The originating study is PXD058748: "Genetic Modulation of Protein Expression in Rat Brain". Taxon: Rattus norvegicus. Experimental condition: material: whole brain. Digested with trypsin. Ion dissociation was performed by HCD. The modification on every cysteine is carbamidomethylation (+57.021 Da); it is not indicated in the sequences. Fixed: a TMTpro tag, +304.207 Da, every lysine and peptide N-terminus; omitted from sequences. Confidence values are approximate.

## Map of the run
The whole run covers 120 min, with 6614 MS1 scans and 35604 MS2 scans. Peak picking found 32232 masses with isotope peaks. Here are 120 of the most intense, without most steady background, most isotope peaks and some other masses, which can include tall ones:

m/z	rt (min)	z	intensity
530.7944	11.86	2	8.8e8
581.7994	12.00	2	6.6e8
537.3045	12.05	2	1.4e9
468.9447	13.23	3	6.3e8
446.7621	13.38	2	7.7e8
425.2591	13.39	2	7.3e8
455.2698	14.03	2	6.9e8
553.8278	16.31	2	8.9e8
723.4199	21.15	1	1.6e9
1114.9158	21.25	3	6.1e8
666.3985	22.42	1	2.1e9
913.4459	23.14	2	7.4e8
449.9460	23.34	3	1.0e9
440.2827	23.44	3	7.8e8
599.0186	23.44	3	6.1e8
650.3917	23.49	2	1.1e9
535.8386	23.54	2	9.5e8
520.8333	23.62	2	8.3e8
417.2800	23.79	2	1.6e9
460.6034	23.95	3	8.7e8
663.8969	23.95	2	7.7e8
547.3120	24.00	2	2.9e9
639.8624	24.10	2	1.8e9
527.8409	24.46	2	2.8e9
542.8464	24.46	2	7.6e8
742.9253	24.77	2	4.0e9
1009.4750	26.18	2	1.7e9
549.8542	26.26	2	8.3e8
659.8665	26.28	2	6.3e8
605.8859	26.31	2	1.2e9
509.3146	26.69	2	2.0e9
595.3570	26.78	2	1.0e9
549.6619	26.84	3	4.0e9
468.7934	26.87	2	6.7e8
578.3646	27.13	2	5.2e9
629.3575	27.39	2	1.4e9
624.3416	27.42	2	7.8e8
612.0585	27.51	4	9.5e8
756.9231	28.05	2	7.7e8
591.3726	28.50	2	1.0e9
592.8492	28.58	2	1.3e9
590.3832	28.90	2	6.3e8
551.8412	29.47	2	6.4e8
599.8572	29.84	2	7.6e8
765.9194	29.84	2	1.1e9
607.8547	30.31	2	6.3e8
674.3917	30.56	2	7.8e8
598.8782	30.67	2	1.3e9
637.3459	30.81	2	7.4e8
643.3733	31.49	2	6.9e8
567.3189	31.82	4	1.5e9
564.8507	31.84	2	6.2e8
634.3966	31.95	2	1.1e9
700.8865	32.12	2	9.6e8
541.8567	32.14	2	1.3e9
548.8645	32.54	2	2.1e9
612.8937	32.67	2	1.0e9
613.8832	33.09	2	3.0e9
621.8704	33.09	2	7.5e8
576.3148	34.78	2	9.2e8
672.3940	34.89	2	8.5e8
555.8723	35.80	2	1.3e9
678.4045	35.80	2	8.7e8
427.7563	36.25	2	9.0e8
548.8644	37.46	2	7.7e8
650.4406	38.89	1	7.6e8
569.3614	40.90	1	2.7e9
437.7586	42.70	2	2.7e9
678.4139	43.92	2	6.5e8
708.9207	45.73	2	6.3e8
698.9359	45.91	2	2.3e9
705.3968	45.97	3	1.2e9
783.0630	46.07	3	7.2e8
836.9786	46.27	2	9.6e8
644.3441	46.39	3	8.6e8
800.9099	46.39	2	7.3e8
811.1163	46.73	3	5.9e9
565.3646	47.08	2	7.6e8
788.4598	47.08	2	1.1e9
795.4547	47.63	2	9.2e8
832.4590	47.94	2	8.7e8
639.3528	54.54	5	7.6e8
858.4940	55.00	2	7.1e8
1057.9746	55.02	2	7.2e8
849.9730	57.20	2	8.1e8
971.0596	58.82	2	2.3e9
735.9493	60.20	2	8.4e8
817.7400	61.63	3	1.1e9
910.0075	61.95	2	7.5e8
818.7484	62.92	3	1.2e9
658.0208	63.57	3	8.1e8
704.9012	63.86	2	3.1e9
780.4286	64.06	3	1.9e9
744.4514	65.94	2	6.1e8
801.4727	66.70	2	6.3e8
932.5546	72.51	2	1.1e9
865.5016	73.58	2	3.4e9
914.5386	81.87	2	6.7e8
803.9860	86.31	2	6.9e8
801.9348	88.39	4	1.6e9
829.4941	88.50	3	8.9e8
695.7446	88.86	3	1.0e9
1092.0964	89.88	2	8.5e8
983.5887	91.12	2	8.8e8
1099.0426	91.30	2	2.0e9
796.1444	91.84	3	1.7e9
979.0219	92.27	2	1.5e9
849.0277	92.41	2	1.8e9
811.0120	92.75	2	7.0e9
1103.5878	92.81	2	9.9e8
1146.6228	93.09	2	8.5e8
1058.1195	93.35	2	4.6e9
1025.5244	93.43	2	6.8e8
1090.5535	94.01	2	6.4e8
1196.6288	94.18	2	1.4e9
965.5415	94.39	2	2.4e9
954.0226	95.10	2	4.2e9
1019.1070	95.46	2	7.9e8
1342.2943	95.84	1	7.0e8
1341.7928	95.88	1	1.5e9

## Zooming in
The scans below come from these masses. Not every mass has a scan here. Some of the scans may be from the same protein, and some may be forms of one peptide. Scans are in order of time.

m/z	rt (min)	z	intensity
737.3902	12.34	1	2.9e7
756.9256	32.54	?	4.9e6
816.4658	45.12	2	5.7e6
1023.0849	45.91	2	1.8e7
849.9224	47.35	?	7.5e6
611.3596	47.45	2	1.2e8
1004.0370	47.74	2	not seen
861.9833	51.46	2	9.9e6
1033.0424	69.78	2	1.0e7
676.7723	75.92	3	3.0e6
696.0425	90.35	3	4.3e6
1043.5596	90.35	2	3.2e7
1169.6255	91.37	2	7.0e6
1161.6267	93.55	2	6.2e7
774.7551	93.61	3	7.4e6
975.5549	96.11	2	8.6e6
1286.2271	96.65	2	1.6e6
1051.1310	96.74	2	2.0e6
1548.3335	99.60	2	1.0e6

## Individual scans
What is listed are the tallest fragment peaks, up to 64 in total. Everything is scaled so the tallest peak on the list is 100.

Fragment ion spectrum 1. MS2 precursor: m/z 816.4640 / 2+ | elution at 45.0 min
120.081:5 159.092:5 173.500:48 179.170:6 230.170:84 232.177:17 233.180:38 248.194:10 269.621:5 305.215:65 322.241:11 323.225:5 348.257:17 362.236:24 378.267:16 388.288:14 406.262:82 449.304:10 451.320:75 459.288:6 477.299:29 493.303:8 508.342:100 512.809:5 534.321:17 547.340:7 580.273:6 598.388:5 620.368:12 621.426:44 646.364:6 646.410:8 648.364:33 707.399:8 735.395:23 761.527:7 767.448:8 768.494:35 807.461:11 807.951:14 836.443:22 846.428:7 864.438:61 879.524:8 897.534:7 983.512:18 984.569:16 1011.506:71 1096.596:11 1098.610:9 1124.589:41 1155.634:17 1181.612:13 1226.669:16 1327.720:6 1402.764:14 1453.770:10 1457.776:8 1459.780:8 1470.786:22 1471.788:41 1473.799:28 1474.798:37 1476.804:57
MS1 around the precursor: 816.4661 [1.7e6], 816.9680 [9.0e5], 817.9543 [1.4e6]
Possible sequences:
1. TAGNSEFLGK 0.99
From: Eukaryotic translation initiation factor 4 gamma 2 (Eif4g2, A0ABZ3NNC4)
Interpreted peaks: [(451.320, "y1"), (508.342, "y2"), (621.426, "y3"), (768.494, "y4"), (897.534, "y5"), (984.569, "y6"), (1098.610, "y7"), (1155.634, "y8"), (1226.669, "y9"), (406.262, "b1"), (477.299, "b2"), (534.321, "b3"), (648.364, "b4"), (735.395, "b5"), (864.438, "b6"), (1011.506, "b7"), (1124.589, "b8"), (1181.612, "b9"), (879.524, "y5-H2O"), (459.288, "b2-H2O"), (846.428, "b6-H2O"), (378.267, "a1"), (449.304, "a2"), (620.368, "a4"), (707.399, "a5"), (836.443, "a6"), (983.512, "a7"), (1096.596, "a8"), (807.461, "p-H2O²⁺"), (807.951, "p-NH3²⁺"), (120.081, "F immonium"), (305.215, "tag ion")]

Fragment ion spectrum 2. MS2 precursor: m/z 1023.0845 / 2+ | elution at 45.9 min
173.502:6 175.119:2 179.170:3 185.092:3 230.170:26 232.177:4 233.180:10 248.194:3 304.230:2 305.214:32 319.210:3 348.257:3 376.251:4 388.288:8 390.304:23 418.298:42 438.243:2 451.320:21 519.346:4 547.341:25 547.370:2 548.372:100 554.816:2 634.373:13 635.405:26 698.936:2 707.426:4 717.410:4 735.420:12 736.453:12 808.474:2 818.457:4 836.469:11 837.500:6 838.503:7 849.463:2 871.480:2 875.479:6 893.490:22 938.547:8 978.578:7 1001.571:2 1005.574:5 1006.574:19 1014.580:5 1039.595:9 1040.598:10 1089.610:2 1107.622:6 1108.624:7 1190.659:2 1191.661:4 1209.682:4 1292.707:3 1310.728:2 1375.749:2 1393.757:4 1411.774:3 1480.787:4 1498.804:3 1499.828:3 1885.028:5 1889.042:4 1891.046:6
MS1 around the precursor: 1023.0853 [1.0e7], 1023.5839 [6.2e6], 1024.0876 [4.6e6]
Possible sequences:
1. IESTTGITTTTSPK 0.99
From: RB1-inducible coiled-coil protein 1 (Rb1cc1, D3ZHK4)
Interpreted peaks: [(451.320, "y1"), (548.372, "y2"), (635.405, "y3"), (736.453, "y4"), (837.500, "y5"), (938.547, "y6"), (1039.595, "y7"), (418.298, "b1"), (547.341, "b2"), (634.373, "b3"), (735.420, "b4"), (836.469, "b5"), (893.490, "b6"), (1006.574, "b7"), (1107.622, "b8"), (717.410, "b4-H2O"), (818.457, "b5-H2O"), (875.479, "b6-H2O"), (1089.610, "b8-H2O"), (1190.659, "b9-H2O"), (390.304, "a1"), (519.346, "a2"), (707.426, "a4"), (808.474, "a5"), (978.578, "a7"), (1014.580, "p-NH3²⁺"), (185.092, "SP internal"), (305.214, "tag ion"), (1040.598, "y7+i"), (1108.624, "b8+i")]

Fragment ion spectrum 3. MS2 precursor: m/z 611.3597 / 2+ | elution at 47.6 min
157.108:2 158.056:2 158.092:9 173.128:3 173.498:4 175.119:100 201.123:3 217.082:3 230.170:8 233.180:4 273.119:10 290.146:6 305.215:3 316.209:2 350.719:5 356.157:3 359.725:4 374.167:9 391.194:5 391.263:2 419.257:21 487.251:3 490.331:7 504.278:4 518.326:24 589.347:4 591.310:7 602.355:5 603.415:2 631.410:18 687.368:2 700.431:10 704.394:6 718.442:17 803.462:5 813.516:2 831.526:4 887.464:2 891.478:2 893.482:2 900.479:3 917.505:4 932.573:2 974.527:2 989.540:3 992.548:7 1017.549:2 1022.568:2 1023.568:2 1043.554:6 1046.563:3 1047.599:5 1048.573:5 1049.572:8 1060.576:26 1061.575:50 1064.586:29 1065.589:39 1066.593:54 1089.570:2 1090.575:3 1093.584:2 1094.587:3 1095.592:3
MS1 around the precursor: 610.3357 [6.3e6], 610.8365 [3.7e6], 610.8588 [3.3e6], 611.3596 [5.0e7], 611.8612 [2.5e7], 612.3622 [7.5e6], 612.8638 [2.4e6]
Possible sequences:
1. NVLSLTDR 0.99
From: Integrin beta-1 (Itgb1, P49134)
Interpreted peaks: [(175.119, "y1"), (290.146, "y2"), (391.194, "y3"), (504.278, "y4"), (591.310, "y5"), (704.394, "y6"), (803.462, "y7"), (419.257, "b1"), (518.326, "b2"), (631.410, "b3"), (718.442, "b4"), (831.526, "b5"), (932.573, "b6"), (1047.599, "b7"), (157.108, "y1-H2O"), (158.092, "y1-NH3"), (273.119, "y2-NH3"), (374.167, "y3-NH3"), (487.251, "y4-NH3"), (687.368, "y6-NH3"), (700.431, "b4-H2O"), (813.516, "b5-H2O"), (391.263, "a1"), (490.331, "a2"), (603.415, "a3"), (602.355, "p-H2O²⁺"), (173.128, "LS-CO internal"), (201.123, "LS internal"), (217.082, "TD internal"), (305.215, "tag ion")]

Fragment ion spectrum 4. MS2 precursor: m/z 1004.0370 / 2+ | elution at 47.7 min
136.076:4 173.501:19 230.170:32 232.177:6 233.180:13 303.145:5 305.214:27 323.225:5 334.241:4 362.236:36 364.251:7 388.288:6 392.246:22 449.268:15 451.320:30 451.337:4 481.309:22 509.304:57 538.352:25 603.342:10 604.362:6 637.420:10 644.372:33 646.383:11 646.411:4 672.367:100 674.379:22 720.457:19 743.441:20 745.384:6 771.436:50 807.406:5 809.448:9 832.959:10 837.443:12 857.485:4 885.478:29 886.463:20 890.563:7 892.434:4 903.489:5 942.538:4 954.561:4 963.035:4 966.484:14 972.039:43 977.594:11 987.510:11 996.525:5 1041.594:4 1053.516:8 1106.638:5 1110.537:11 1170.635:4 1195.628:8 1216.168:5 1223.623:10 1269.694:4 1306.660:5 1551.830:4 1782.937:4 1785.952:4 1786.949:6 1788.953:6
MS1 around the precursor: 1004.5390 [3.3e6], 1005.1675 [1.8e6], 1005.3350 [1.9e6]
Possible sequences:
1. SGPGAYESGIM(ox)VSK 0.99
From: Voltage-dependent calcium channel subunit alpha-2/delta-1 (Cacna2d1, P54290)
Interpreted peaks: [(451.320, "y1"), (538.352, "y2"), (637.420, "y3"), (954.561, "y6"), (1041.594, "y7"), (1170.635, "y8"), (392.246, "b1"), (449.268, "b2"), (603.342, "b4"), (674.379, "b5"), (837.443, "b6"), (966.484, "b7"), (1053.516, "b8"), (1110.537, "b9"), (1223.623, "b10"), (720.457, "y4-CH4SO"), (890.563, "y6-CH4SO"), (977.594, "y7-CH4SO"), (1106.638, "y8-CH4SO"), (1269.694, "y9-CH4SO"), (1551.830, "y13-CH4SO"), (1306.660, "b11-CH4SO"), (364.251, "a1"), (646.383, "a5"), (809.448, "a6"), (1195.628, "a10"), (972.039, "p-CH4SO²⁺"), (136.076, "Y immonium"), (305.214, "tag ion")]

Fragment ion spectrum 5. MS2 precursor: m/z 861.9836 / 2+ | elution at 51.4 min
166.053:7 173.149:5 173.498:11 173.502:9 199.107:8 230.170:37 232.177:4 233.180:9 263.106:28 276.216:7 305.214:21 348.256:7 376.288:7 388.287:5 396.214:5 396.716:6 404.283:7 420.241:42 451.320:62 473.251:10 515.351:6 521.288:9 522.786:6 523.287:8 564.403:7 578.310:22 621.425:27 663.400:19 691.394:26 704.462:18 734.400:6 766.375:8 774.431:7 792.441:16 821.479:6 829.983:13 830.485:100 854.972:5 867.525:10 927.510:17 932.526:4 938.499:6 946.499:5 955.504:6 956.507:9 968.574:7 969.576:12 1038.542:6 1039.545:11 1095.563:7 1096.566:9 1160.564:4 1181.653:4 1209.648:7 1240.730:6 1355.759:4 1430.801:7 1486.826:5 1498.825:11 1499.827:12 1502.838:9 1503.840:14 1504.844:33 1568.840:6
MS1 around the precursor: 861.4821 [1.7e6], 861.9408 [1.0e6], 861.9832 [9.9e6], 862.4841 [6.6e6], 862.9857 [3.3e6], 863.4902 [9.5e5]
Possible sequences:
1. DTGITYM(ox)GIK 0.99
From: Dual specificity protein phosphatase (Dusp3, A0ABK0LDS2)
Interpreted peaks: [(451.320, "y1"), (564.403, "y2"), (621.425, "y3"), (420.241, "b1"), (521.288, "b2"), (578.310, "b3"), (691.394, "b4"), (792.441, "b5"), (955.504, "b6"), (704.462, "y4-CH4SO"), (867.525, "y5-CH4SO"), (968.574, "y6-CH4SO"), (774.431, "b5-H2O"), (1038.542, "b7-CH4SO"), (1095.563, "b8-CH4SO"), (663.400, "a4"), (927.510, "a6"), (829.983, "p-CH4SO²⁺"), (305.214, "tag ion"), (1096.566, "b8-CH4SO+i")]

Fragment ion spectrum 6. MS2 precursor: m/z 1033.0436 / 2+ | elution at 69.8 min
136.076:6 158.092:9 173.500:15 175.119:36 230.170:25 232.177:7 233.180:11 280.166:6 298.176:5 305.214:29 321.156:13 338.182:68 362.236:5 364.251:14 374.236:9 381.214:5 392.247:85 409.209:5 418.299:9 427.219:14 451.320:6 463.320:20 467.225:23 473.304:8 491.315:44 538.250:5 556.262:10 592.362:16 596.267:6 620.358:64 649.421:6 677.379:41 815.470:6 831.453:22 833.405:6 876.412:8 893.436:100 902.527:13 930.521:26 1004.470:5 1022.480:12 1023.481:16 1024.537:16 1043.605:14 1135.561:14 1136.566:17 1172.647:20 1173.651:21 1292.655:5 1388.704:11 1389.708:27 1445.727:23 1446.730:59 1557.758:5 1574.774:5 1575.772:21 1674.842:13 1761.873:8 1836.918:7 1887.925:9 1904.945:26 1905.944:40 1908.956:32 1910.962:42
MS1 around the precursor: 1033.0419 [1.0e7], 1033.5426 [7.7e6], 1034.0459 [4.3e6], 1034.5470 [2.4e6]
Possible sequences:
1. SVEGPGVLEPSLEEYR 0.99
From: Family with sequence similarity 171, member A2 (Fam171a2, D3ZT47)
Interpreted peaks: [(175.119, "y1"), (338.182, "y2"), (467.225, "y3"), (596.267, "y4"), (893.436, "y7"), (1022.480, "y8"), (1135.561, "y9"), (1388.704, "y12"), (1445.727, "y13"), (1574.774, "y14"), (392.247, "b1"), (491.315, "b2"), (620.358, "b3"), (677.379, "b4"), (831.453, "b6"), (930.521, "b7"), (1043.605, "b8"), (1172.647, "b9"), (158.092, "y1-NH3"), (321.156, "y2-NH3"), (876.412, "y7-NH3"), (1004.470, "y8-H2O"), (473.304, "b2-H2O"), (364.251, "a1"), (463.320, "a2"), (592.362, "a3"), (902.527, "a7"), (1024.537, "p-NH3²⁺"), (280.166, "PSL-H2O internal"), (298.176, "PSL internal"), (427.219, "LEPS internal"), (556.262, "PSLEE internal"), (136.076, "Y immonium"), (305.214, "tag ion"), (1136.566, "y9+i"), (1173.651, "b9+i")]

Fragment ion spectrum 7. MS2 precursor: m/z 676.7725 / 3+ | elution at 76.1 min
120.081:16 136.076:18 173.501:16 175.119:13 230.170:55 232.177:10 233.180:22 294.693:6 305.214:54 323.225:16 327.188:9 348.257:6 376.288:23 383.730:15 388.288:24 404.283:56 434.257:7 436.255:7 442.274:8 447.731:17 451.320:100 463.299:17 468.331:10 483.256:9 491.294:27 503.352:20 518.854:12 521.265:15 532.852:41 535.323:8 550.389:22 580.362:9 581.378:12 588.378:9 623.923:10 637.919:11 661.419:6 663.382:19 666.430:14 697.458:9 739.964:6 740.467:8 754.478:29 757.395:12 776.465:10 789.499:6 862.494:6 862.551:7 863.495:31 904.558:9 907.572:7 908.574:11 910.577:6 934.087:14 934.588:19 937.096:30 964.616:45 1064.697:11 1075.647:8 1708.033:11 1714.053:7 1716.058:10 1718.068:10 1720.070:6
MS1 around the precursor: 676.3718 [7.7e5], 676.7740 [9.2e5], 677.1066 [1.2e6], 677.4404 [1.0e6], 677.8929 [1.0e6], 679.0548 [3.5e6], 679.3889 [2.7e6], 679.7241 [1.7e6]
Possible sequences:
1. VVKEPLGFVK 0.99
From: Synaptophysin (Syp, P07825)
Interpreted peaks: [(451.320, "y1"), (550.389, "y2"), (697.458, "y3"), (754.478, "y4"), (964.616, "y6"), (404.283, "b1"), (503.352, "b2"), (468.331, "b3²⁺"), (1064.697, "b4"), (532.852, "b4²⁺"), (581.378, "b5²⁺"), (637.919, "b6²⁺"), (666.430, "b7²⁺"), (739.964, "b8²⁺"), (789.499, "b9²⁺"), (1075.647, "y7-H2O"), (376.288, "a1"), (661.419, "VKE internal"), (120.081, "F immonium"), (305.214, "tag ion"), (740.467, "b8²⁺+i")]

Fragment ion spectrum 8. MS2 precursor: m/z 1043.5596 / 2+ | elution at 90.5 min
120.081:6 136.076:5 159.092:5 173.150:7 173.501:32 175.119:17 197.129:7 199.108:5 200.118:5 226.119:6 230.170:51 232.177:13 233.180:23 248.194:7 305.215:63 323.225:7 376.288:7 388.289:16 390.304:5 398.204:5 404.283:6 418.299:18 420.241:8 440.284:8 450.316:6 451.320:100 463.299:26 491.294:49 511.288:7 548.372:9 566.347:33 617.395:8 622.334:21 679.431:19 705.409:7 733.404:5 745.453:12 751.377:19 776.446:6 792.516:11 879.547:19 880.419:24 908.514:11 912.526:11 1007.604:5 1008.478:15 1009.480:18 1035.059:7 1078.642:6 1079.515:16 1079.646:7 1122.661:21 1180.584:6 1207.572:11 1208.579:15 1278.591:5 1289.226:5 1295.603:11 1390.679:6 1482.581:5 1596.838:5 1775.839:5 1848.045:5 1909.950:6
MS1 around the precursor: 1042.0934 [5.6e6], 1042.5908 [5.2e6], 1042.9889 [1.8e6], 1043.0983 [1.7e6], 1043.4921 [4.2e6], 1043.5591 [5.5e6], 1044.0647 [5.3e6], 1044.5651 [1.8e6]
Possible sequences:
1. WMEEQAQSLIDK 0.99
From: U1 small nuclear ribonucleoprotein C (Snrpc, D3ZCL3)
Interpreted peaks: [(451.320, "y1"), (566.347, "y2"), (679.431, "y3"), (792.516, "y4"), (879.547, "y5"), (1007.604, "y6"), (1078.642, "y7"), (491.294, "b1"), (622.334, "b2"), (751.377, "b3"), (880.419, "b4"), (1008.478, "b5"), (1079.515, "b6"), (1207.572, "b7"), (463.299, "a1"), (159.092, "W immonium"), (305.215, "tag ion"), (1009.480, "b5+i"), (1079.646, "y7+i"), (1208.579, "b7+i")]

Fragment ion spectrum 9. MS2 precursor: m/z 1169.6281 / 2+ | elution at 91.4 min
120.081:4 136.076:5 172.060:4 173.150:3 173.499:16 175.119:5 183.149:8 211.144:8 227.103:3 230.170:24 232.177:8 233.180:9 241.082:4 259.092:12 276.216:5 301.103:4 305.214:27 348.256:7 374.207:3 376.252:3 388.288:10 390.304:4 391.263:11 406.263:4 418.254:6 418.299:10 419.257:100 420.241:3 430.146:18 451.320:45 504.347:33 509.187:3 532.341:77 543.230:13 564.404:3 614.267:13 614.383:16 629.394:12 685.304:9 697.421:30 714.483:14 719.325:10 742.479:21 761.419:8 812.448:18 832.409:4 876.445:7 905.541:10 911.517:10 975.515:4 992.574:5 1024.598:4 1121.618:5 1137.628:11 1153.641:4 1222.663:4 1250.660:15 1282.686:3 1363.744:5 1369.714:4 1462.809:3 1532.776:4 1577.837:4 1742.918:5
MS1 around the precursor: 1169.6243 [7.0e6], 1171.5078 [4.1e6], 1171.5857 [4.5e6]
Possible sequences:
1. NLPIYSEEIVDM(ox)YK 0.99
From: Myosin-9 (Myh9, Q62812)
Interpreted peaks: [(451.320, "y1"), (614.383, "y2"), (761.419, "y3"), (876.445, "y4"), (975.515, "y5"), (419.257, "b1"), (532.341, "b2"), (629.394, "b3"), (742.479, "b4"), (905.541, "b5"), (992.574, "b6"), (1121.618, "b7"), (1250.660, "b8"), (1363.744, "b9"), (1462.809, "b10"), (1577.837, "b11"), (697.421, "y3-CH4SO"), (812.448, "y4-CH4SO"), (911.517, "y5-CH4SO"), (1024.598, "y6-CH4SO"), (1153.641, "y7-CH4SO"), (1282.686, "y8-CH4SO"), (1369.714, "y9-CH4SO"), (1532.776, "y10-CH4SO"), (1742.918, "y12-CH4SO"), (391.263, "a1"), (504.347, "a2"), (714.483, "a4"), (1222.663, "a8"), (1137.628, "p-CH4SO²⁺"), (183.149, "LP-CO internal"), (211.144, "LP internal"), (241.082, "EE-H2O internal"), (259.092, "EE internal"), (374.207, "PIY internal"), (509.187, "YSEE internal"), (719.325, "PIYSEE internal"), (136.076, "Y immonium"), (305.214, "tag ion")]

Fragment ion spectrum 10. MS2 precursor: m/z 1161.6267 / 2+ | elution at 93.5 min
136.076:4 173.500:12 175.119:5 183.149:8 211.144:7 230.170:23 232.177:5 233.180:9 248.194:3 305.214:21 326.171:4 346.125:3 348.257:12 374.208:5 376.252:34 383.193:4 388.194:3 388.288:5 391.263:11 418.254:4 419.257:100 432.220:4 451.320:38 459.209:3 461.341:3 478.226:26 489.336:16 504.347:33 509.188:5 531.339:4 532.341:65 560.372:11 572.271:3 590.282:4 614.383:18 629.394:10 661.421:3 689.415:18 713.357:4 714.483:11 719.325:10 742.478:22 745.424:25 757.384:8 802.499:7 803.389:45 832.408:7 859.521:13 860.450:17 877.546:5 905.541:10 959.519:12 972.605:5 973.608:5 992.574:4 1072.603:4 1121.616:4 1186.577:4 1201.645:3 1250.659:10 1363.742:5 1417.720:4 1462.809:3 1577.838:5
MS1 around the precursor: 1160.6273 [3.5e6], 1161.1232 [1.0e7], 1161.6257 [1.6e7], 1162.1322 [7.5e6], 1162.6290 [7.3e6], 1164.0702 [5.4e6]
Compared with scan 9, the neutral mass is about 16.00 Da lighter. Recurring here: that scan's b6, b7, b8, b9, b10, b11, y1 and y2. Shifted by that mass: scan 9's y3 to 745.424, y4 to 860.450, y5 to 959.519.
Possible sequences:
1. NLPIYSEEIVDMYK 0.99
From: Myosin-9 (Myh9, Q62812)
Interpreted peaks: [(451.320, "y1"), (614.383, "y2"), (745.424, "y3"), (860.450, "y4"), (959.519, "y5"), (1072.603, "y6"), (1201.645, "y7"), (1417.720, "y9"), (419.257, "b1"), (532.341, "b2"), (629.394, "b3"), (742.478, "b4"), (905.541, "b5"), (992.574, "b6"), (1121.616, "b7"), (1250.659, "b8"), (1363.742, "b9"), (1462.809, "b10"), (1577.838, "b11"), (391.263, "a1"), (504.347, "a2"), (714.483, "a4"), (877.546, "a5"), (183.149, "LP-CO internal"), (211.144, "LP internal"), (346.125, "SEE internal"), (374.208, "PIY internal"), (459.209, "SEEI internal"), (509.188, "YSEE internal"), (590.282, "PIYSE internal"), (719.325, "PIYSEE internal"), (136.076, "Y immonium"), (305.214, "tag ion")]

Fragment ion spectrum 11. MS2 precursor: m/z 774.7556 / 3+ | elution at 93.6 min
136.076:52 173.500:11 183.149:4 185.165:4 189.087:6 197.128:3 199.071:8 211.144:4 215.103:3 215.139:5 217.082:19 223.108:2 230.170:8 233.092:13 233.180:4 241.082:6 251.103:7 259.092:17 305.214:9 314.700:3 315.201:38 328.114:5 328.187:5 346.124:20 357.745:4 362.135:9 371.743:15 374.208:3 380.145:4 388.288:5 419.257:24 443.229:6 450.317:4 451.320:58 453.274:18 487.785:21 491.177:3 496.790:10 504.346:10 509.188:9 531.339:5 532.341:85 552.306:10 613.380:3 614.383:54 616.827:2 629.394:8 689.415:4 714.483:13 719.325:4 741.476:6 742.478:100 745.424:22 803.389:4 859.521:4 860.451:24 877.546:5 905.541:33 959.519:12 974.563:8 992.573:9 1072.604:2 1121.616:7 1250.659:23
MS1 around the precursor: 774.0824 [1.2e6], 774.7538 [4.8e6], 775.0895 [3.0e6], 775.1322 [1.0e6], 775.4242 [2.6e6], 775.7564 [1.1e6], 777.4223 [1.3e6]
The same neutral mass as scan 10, in a different charge state and at about the same time. The peaks in common include that scan's b7, b8, y1, y2, y3, y4, y5 and y6.
Possible sequences:
1. NLPIYSEEIVDMYK 0.99
From: Myosin-9 (Myh9, Q62812)
Interpreted peaks: [(451.320, "y1"), (614.383, "y2"), (745.424, "y3"), (860.451, "y4"), (959.519, "y5"), (1072.604, "y6"), (419.257, "b1"), (532.341, "b2"), (629.394, "b3"), (742.478, "b4"), (905.541, "b5"), (992.573, "b6"), (1121.616, "b7"), (1250.659, "b8"), (974.563, "b6-H2O"), (504.346, "a2"), (714.483, "a4"), (877.546, "a5"), (183.149, "LP-CO internal"), (189.087, "SE-CO internal"), (199.071, "SE-H2O internal"), (211.144, "LP internal"), (215.103, "VD internal"), (217.082, "SE internal"), (223.108, "YS-CO internal"), (233.092, "YS-H2O internal"), (241.082, "EE-H2O internal"), (251.103, "YS internal"), (259.092, "EE internal"), (328.114, "SEE-H2O internal"), (328.187, "IVD internal"), (346.124, "SEE internal"), (362.135, "YSE-H2O internal"), (374.208, "PIY internal"), (380.145, "YSE internal"), (509.188, "YSEE internal"), (719.325, "PIYSEE internal"), (136.076, "Y immonium"), (305.214, "tag ion")]

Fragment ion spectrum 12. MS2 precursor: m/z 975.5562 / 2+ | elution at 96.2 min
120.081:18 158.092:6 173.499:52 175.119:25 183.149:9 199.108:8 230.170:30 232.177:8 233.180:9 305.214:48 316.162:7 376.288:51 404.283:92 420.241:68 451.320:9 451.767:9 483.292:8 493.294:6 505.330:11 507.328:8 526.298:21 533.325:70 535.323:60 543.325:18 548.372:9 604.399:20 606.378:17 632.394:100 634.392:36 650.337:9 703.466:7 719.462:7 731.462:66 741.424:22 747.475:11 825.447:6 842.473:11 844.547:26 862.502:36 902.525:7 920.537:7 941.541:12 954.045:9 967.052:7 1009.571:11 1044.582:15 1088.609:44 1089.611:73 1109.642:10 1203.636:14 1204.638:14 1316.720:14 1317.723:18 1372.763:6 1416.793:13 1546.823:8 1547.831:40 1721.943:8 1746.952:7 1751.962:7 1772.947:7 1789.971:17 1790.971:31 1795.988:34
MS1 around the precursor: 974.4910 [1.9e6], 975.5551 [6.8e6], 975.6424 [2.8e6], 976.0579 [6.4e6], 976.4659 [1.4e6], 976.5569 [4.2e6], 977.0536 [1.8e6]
Possible sequences:
1. VMVLDFVTPTPLGTR 0.99
From: Thioredoxin reductase 1, cytoplasmic (Txnrd1, O89049)
Interpreted peaks: [(175.119, "y1"), (543.325, "y5"), (741.424, "y7"), (842.473, "y8"), (941.541, "y9"), (1088.609, "y10"), (1203.636, "y11"), (1316.720, "y12"), (1546.823, "y14"), (404.283, "b1"), (535.323, "b2"), (634.392, "b3"), (747.475, "b4"), (862.502, "b5"), (1009.571, "b6"), (158.092, "y1-NH3"), (316.162, "y3-NH3"), (526.298, "y5-NH3"), (825.447, "y8-NH3"), (376.288, "a1"), (507.328, "a2"), (120.081, "F immonium"), (305.214, "tag ion"), (1204.638, "y11+i"), (1317.723, "y12+i")]

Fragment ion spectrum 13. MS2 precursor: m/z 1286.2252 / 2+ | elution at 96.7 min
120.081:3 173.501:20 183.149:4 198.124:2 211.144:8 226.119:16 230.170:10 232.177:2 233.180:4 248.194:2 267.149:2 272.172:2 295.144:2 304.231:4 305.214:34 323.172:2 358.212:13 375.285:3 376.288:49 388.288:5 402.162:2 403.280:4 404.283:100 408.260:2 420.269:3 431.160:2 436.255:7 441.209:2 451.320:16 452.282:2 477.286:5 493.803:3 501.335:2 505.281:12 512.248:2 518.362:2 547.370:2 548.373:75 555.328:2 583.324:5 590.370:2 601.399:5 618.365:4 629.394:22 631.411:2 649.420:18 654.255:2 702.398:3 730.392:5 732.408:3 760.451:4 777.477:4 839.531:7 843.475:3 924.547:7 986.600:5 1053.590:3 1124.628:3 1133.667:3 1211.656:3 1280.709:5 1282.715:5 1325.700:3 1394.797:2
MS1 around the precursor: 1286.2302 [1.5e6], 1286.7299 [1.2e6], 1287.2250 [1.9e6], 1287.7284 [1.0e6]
Possible sequences:
1. VPQPLFFINSAEFQTPK 0.99
From: Platelet-activating factor acetylhydrolase (Pla2g7, A0A8I6GE94)
Interpreted peaks: [(451.320, "y1"), (548.373, "y2"), (649.420, "y3"), (777.477, "y4"), (924.547, "y5"), (1053.590, "y6"), (1124.628, "y7"), (1211.656, "y8"), (1325.700, "y9"), (404.283, "b1"), (501.335, "b2"), (629.394, "b3"), (839.531, "b5"), (986.600, "b6"), (1133.667, "b7"), (631.411, "y3-H2O"), (760.451, "y4-NH3"), (376.288, "a1"), (601.399, "a3"), (183.149, "PL-CO internal"), (198.124, "PQ-CO internal"), (211.144, "PL internal"), (226.119, "PQ internal"), (267.149, "FF-CO internal"), (295.144, "FF internal"), (323.172, "PQP internal"), (358.212, "PLF internal"), (402.162, "NSAE internal"), (436.255, "PQPL internal"), (505.281, "PLFF internal"), (583.324, "PQPLF internal"), (618.365, "PLFFI internal"), (730.392, "PQPLFF internal"), (732.408, "PLFFIN internal"), (120.081, "F immonium"), (305.214, "tag ion")]

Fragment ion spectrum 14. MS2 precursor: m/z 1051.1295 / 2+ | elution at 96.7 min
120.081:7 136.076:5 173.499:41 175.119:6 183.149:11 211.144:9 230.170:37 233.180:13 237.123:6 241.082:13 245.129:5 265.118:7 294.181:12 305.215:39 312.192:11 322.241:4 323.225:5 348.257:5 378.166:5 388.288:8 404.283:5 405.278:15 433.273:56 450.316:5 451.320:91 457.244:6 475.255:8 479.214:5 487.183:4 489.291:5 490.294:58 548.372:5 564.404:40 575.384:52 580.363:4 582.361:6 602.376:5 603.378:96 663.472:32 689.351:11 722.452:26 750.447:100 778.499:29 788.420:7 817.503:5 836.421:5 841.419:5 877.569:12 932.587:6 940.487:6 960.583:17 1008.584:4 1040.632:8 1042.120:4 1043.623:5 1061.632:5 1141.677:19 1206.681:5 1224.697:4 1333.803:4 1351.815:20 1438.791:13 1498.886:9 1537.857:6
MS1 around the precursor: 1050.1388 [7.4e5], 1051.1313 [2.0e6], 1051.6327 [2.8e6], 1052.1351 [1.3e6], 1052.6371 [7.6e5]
Possible sequences:
1. QGIFPITYVDVLK 0.99
From: Sorbin and SH3 domain containing 1 (Sorbs1, A0ABK0LDC1)
Interpreted peaks: [(451.320, "y1"), (564.404, "y2"), (663.472, "y3"), (778.499, "y4"), (877.569, "y5"), (1040.632, "y6"), (1141.677, "y7"), (1351.815, "y9"), (1498.886, "y10"), (433.273, "b1"), (490.294, "b2"), (603.378, "b3"), (750.447, "b4"), (960.583, "b6"), (1061.632, "b7"), (1224.697, "b8"), (1438.791, "b10"), (1537.857, "b11"), (1333.803, "y9-H2O"), (1043.623, "b7-H2O"), (1206.681, "b8-H2O"), (405.278, "a1"), (575.384, "a3"), (722.452, "a4"), (932.587, "a6"), (1042.120, "p-H2O²⁺"), (183.149, "PI-CO internal"), (211.144, "PI internal"), (237.123, "TY-CO internal"), (245.129, "FP internal"), (265.118, "TY internal"), (294.181, "PIT-H2O internal"), (312.192, "PIT internal"), (378.166, "YVD internal"), (475.255, "PITY internal"), (479.214, "TYVD internal"), (689.351, "PITYVD internal"), (120.081, "F immonium"), (136.076, "Y immonium"), (305.215, "tag ion")]

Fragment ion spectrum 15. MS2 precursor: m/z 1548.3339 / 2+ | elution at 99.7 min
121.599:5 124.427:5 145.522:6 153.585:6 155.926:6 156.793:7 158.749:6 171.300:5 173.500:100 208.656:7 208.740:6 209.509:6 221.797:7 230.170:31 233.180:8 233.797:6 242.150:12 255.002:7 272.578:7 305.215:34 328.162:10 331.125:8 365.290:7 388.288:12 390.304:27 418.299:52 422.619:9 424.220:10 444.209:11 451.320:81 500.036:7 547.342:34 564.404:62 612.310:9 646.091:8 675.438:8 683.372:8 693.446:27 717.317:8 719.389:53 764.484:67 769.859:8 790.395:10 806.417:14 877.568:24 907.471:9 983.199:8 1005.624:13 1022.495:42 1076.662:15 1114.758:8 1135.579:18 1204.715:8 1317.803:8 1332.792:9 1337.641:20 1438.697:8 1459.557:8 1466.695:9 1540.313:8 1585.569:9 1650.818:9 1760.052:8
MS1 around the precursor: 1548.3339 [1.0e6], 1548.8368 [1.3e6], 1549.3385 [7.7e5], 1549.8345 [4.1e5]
Possible sequences:
1. LEGDSTDLSDQIAELQAQIAELK 0.99
From: Myosin-9 (Myh9, Q62812)
Interpreted peaks: [(451.320, "y1"), (564.404, "y2"), (693.446, "y3"), (764.484, "y4"), (877.568, "y5"), (1005.624, "y6"), (1076.662, "y7"), (1204.715, "y8"), (1317.803, "y9"), (418.299, "b1"), (547.342, "b2"), (719.389, "b4"), (806.417, "b5"), (907.471, "b6"), (1022.495, "b7"), (1135.579, "b8"), (1337.641, "b10"), (675.438, "y3-H2O"), (390.304, "a1"), (242.150, "QI internal"), (328.162, "QAQ internal"), (331.125, "SDQ internal"), (444.209, "LSDQ internal"), (305.215, "tag ion")]

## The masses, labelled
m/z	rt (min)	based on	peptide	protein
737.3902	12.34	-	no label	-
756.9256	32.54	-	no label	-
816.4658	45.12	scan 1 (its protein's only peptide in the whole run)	TAGNSEFLGK	Eif4g2 (rests on one peptide)
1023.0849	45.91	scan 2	IESTTGITTTTSPK	Rb1cc1
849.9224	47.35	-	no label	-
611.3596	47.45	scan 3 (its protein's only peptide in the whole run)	NVLSLTDR	Itgb1 (rests on one peptide)
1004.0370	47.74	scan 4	SGPGAYESGIM(ox)VSK	Cacna2d1
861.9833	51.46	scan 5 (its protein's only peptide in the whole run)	DTGITYM(ox)GIK	Dusp3 (rests on one peptide)
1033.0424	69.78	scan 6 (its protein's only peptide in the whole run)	SVEGPGVLEPSLEEYR	Fam171a2 (rests on one peptide)
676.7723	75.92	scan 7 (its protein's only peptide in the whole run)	VVKEPLGFVK	Syp (rests on one peptide)
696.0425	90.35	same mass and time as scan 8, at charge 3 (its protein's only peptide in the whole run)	WMEEQAQSLIDK	Snrpc (rests on one peptide)
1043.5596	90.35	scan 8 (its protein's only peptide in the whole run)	WMEEQAQSLIDK	Snrpc (rests on one peptide)
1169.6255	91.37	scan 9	NLPIYSEEIVDM(ox)YK	Myh9
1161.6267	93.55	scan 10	NLPIYSEEIVDMYK	Myh9
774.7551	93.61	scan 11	NLPIYSEEIVDMYK	Myh9
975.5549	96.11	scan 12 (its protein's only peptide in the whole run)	VMVLDFVTPTPLGTR	Txnrd1 (rests on one peptide)
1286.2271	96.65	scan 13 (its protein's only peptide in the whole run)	VPQPLFFINSAEFQTPK	Pla2g7 (rests on one peptide)
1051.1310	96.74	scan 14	QGIFPITYVDVLK	Sorbs1
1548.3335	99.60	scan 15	LEGDSTDLSDQIAELQAQIAELK	Myh9

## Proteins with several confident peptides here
- Scans 9, 10, 11 and 15: 2 peptides of Myosin-9 (Myh9, Q62812). These scans cover residues 126-139 and 1053-1075 of its 1961 residues.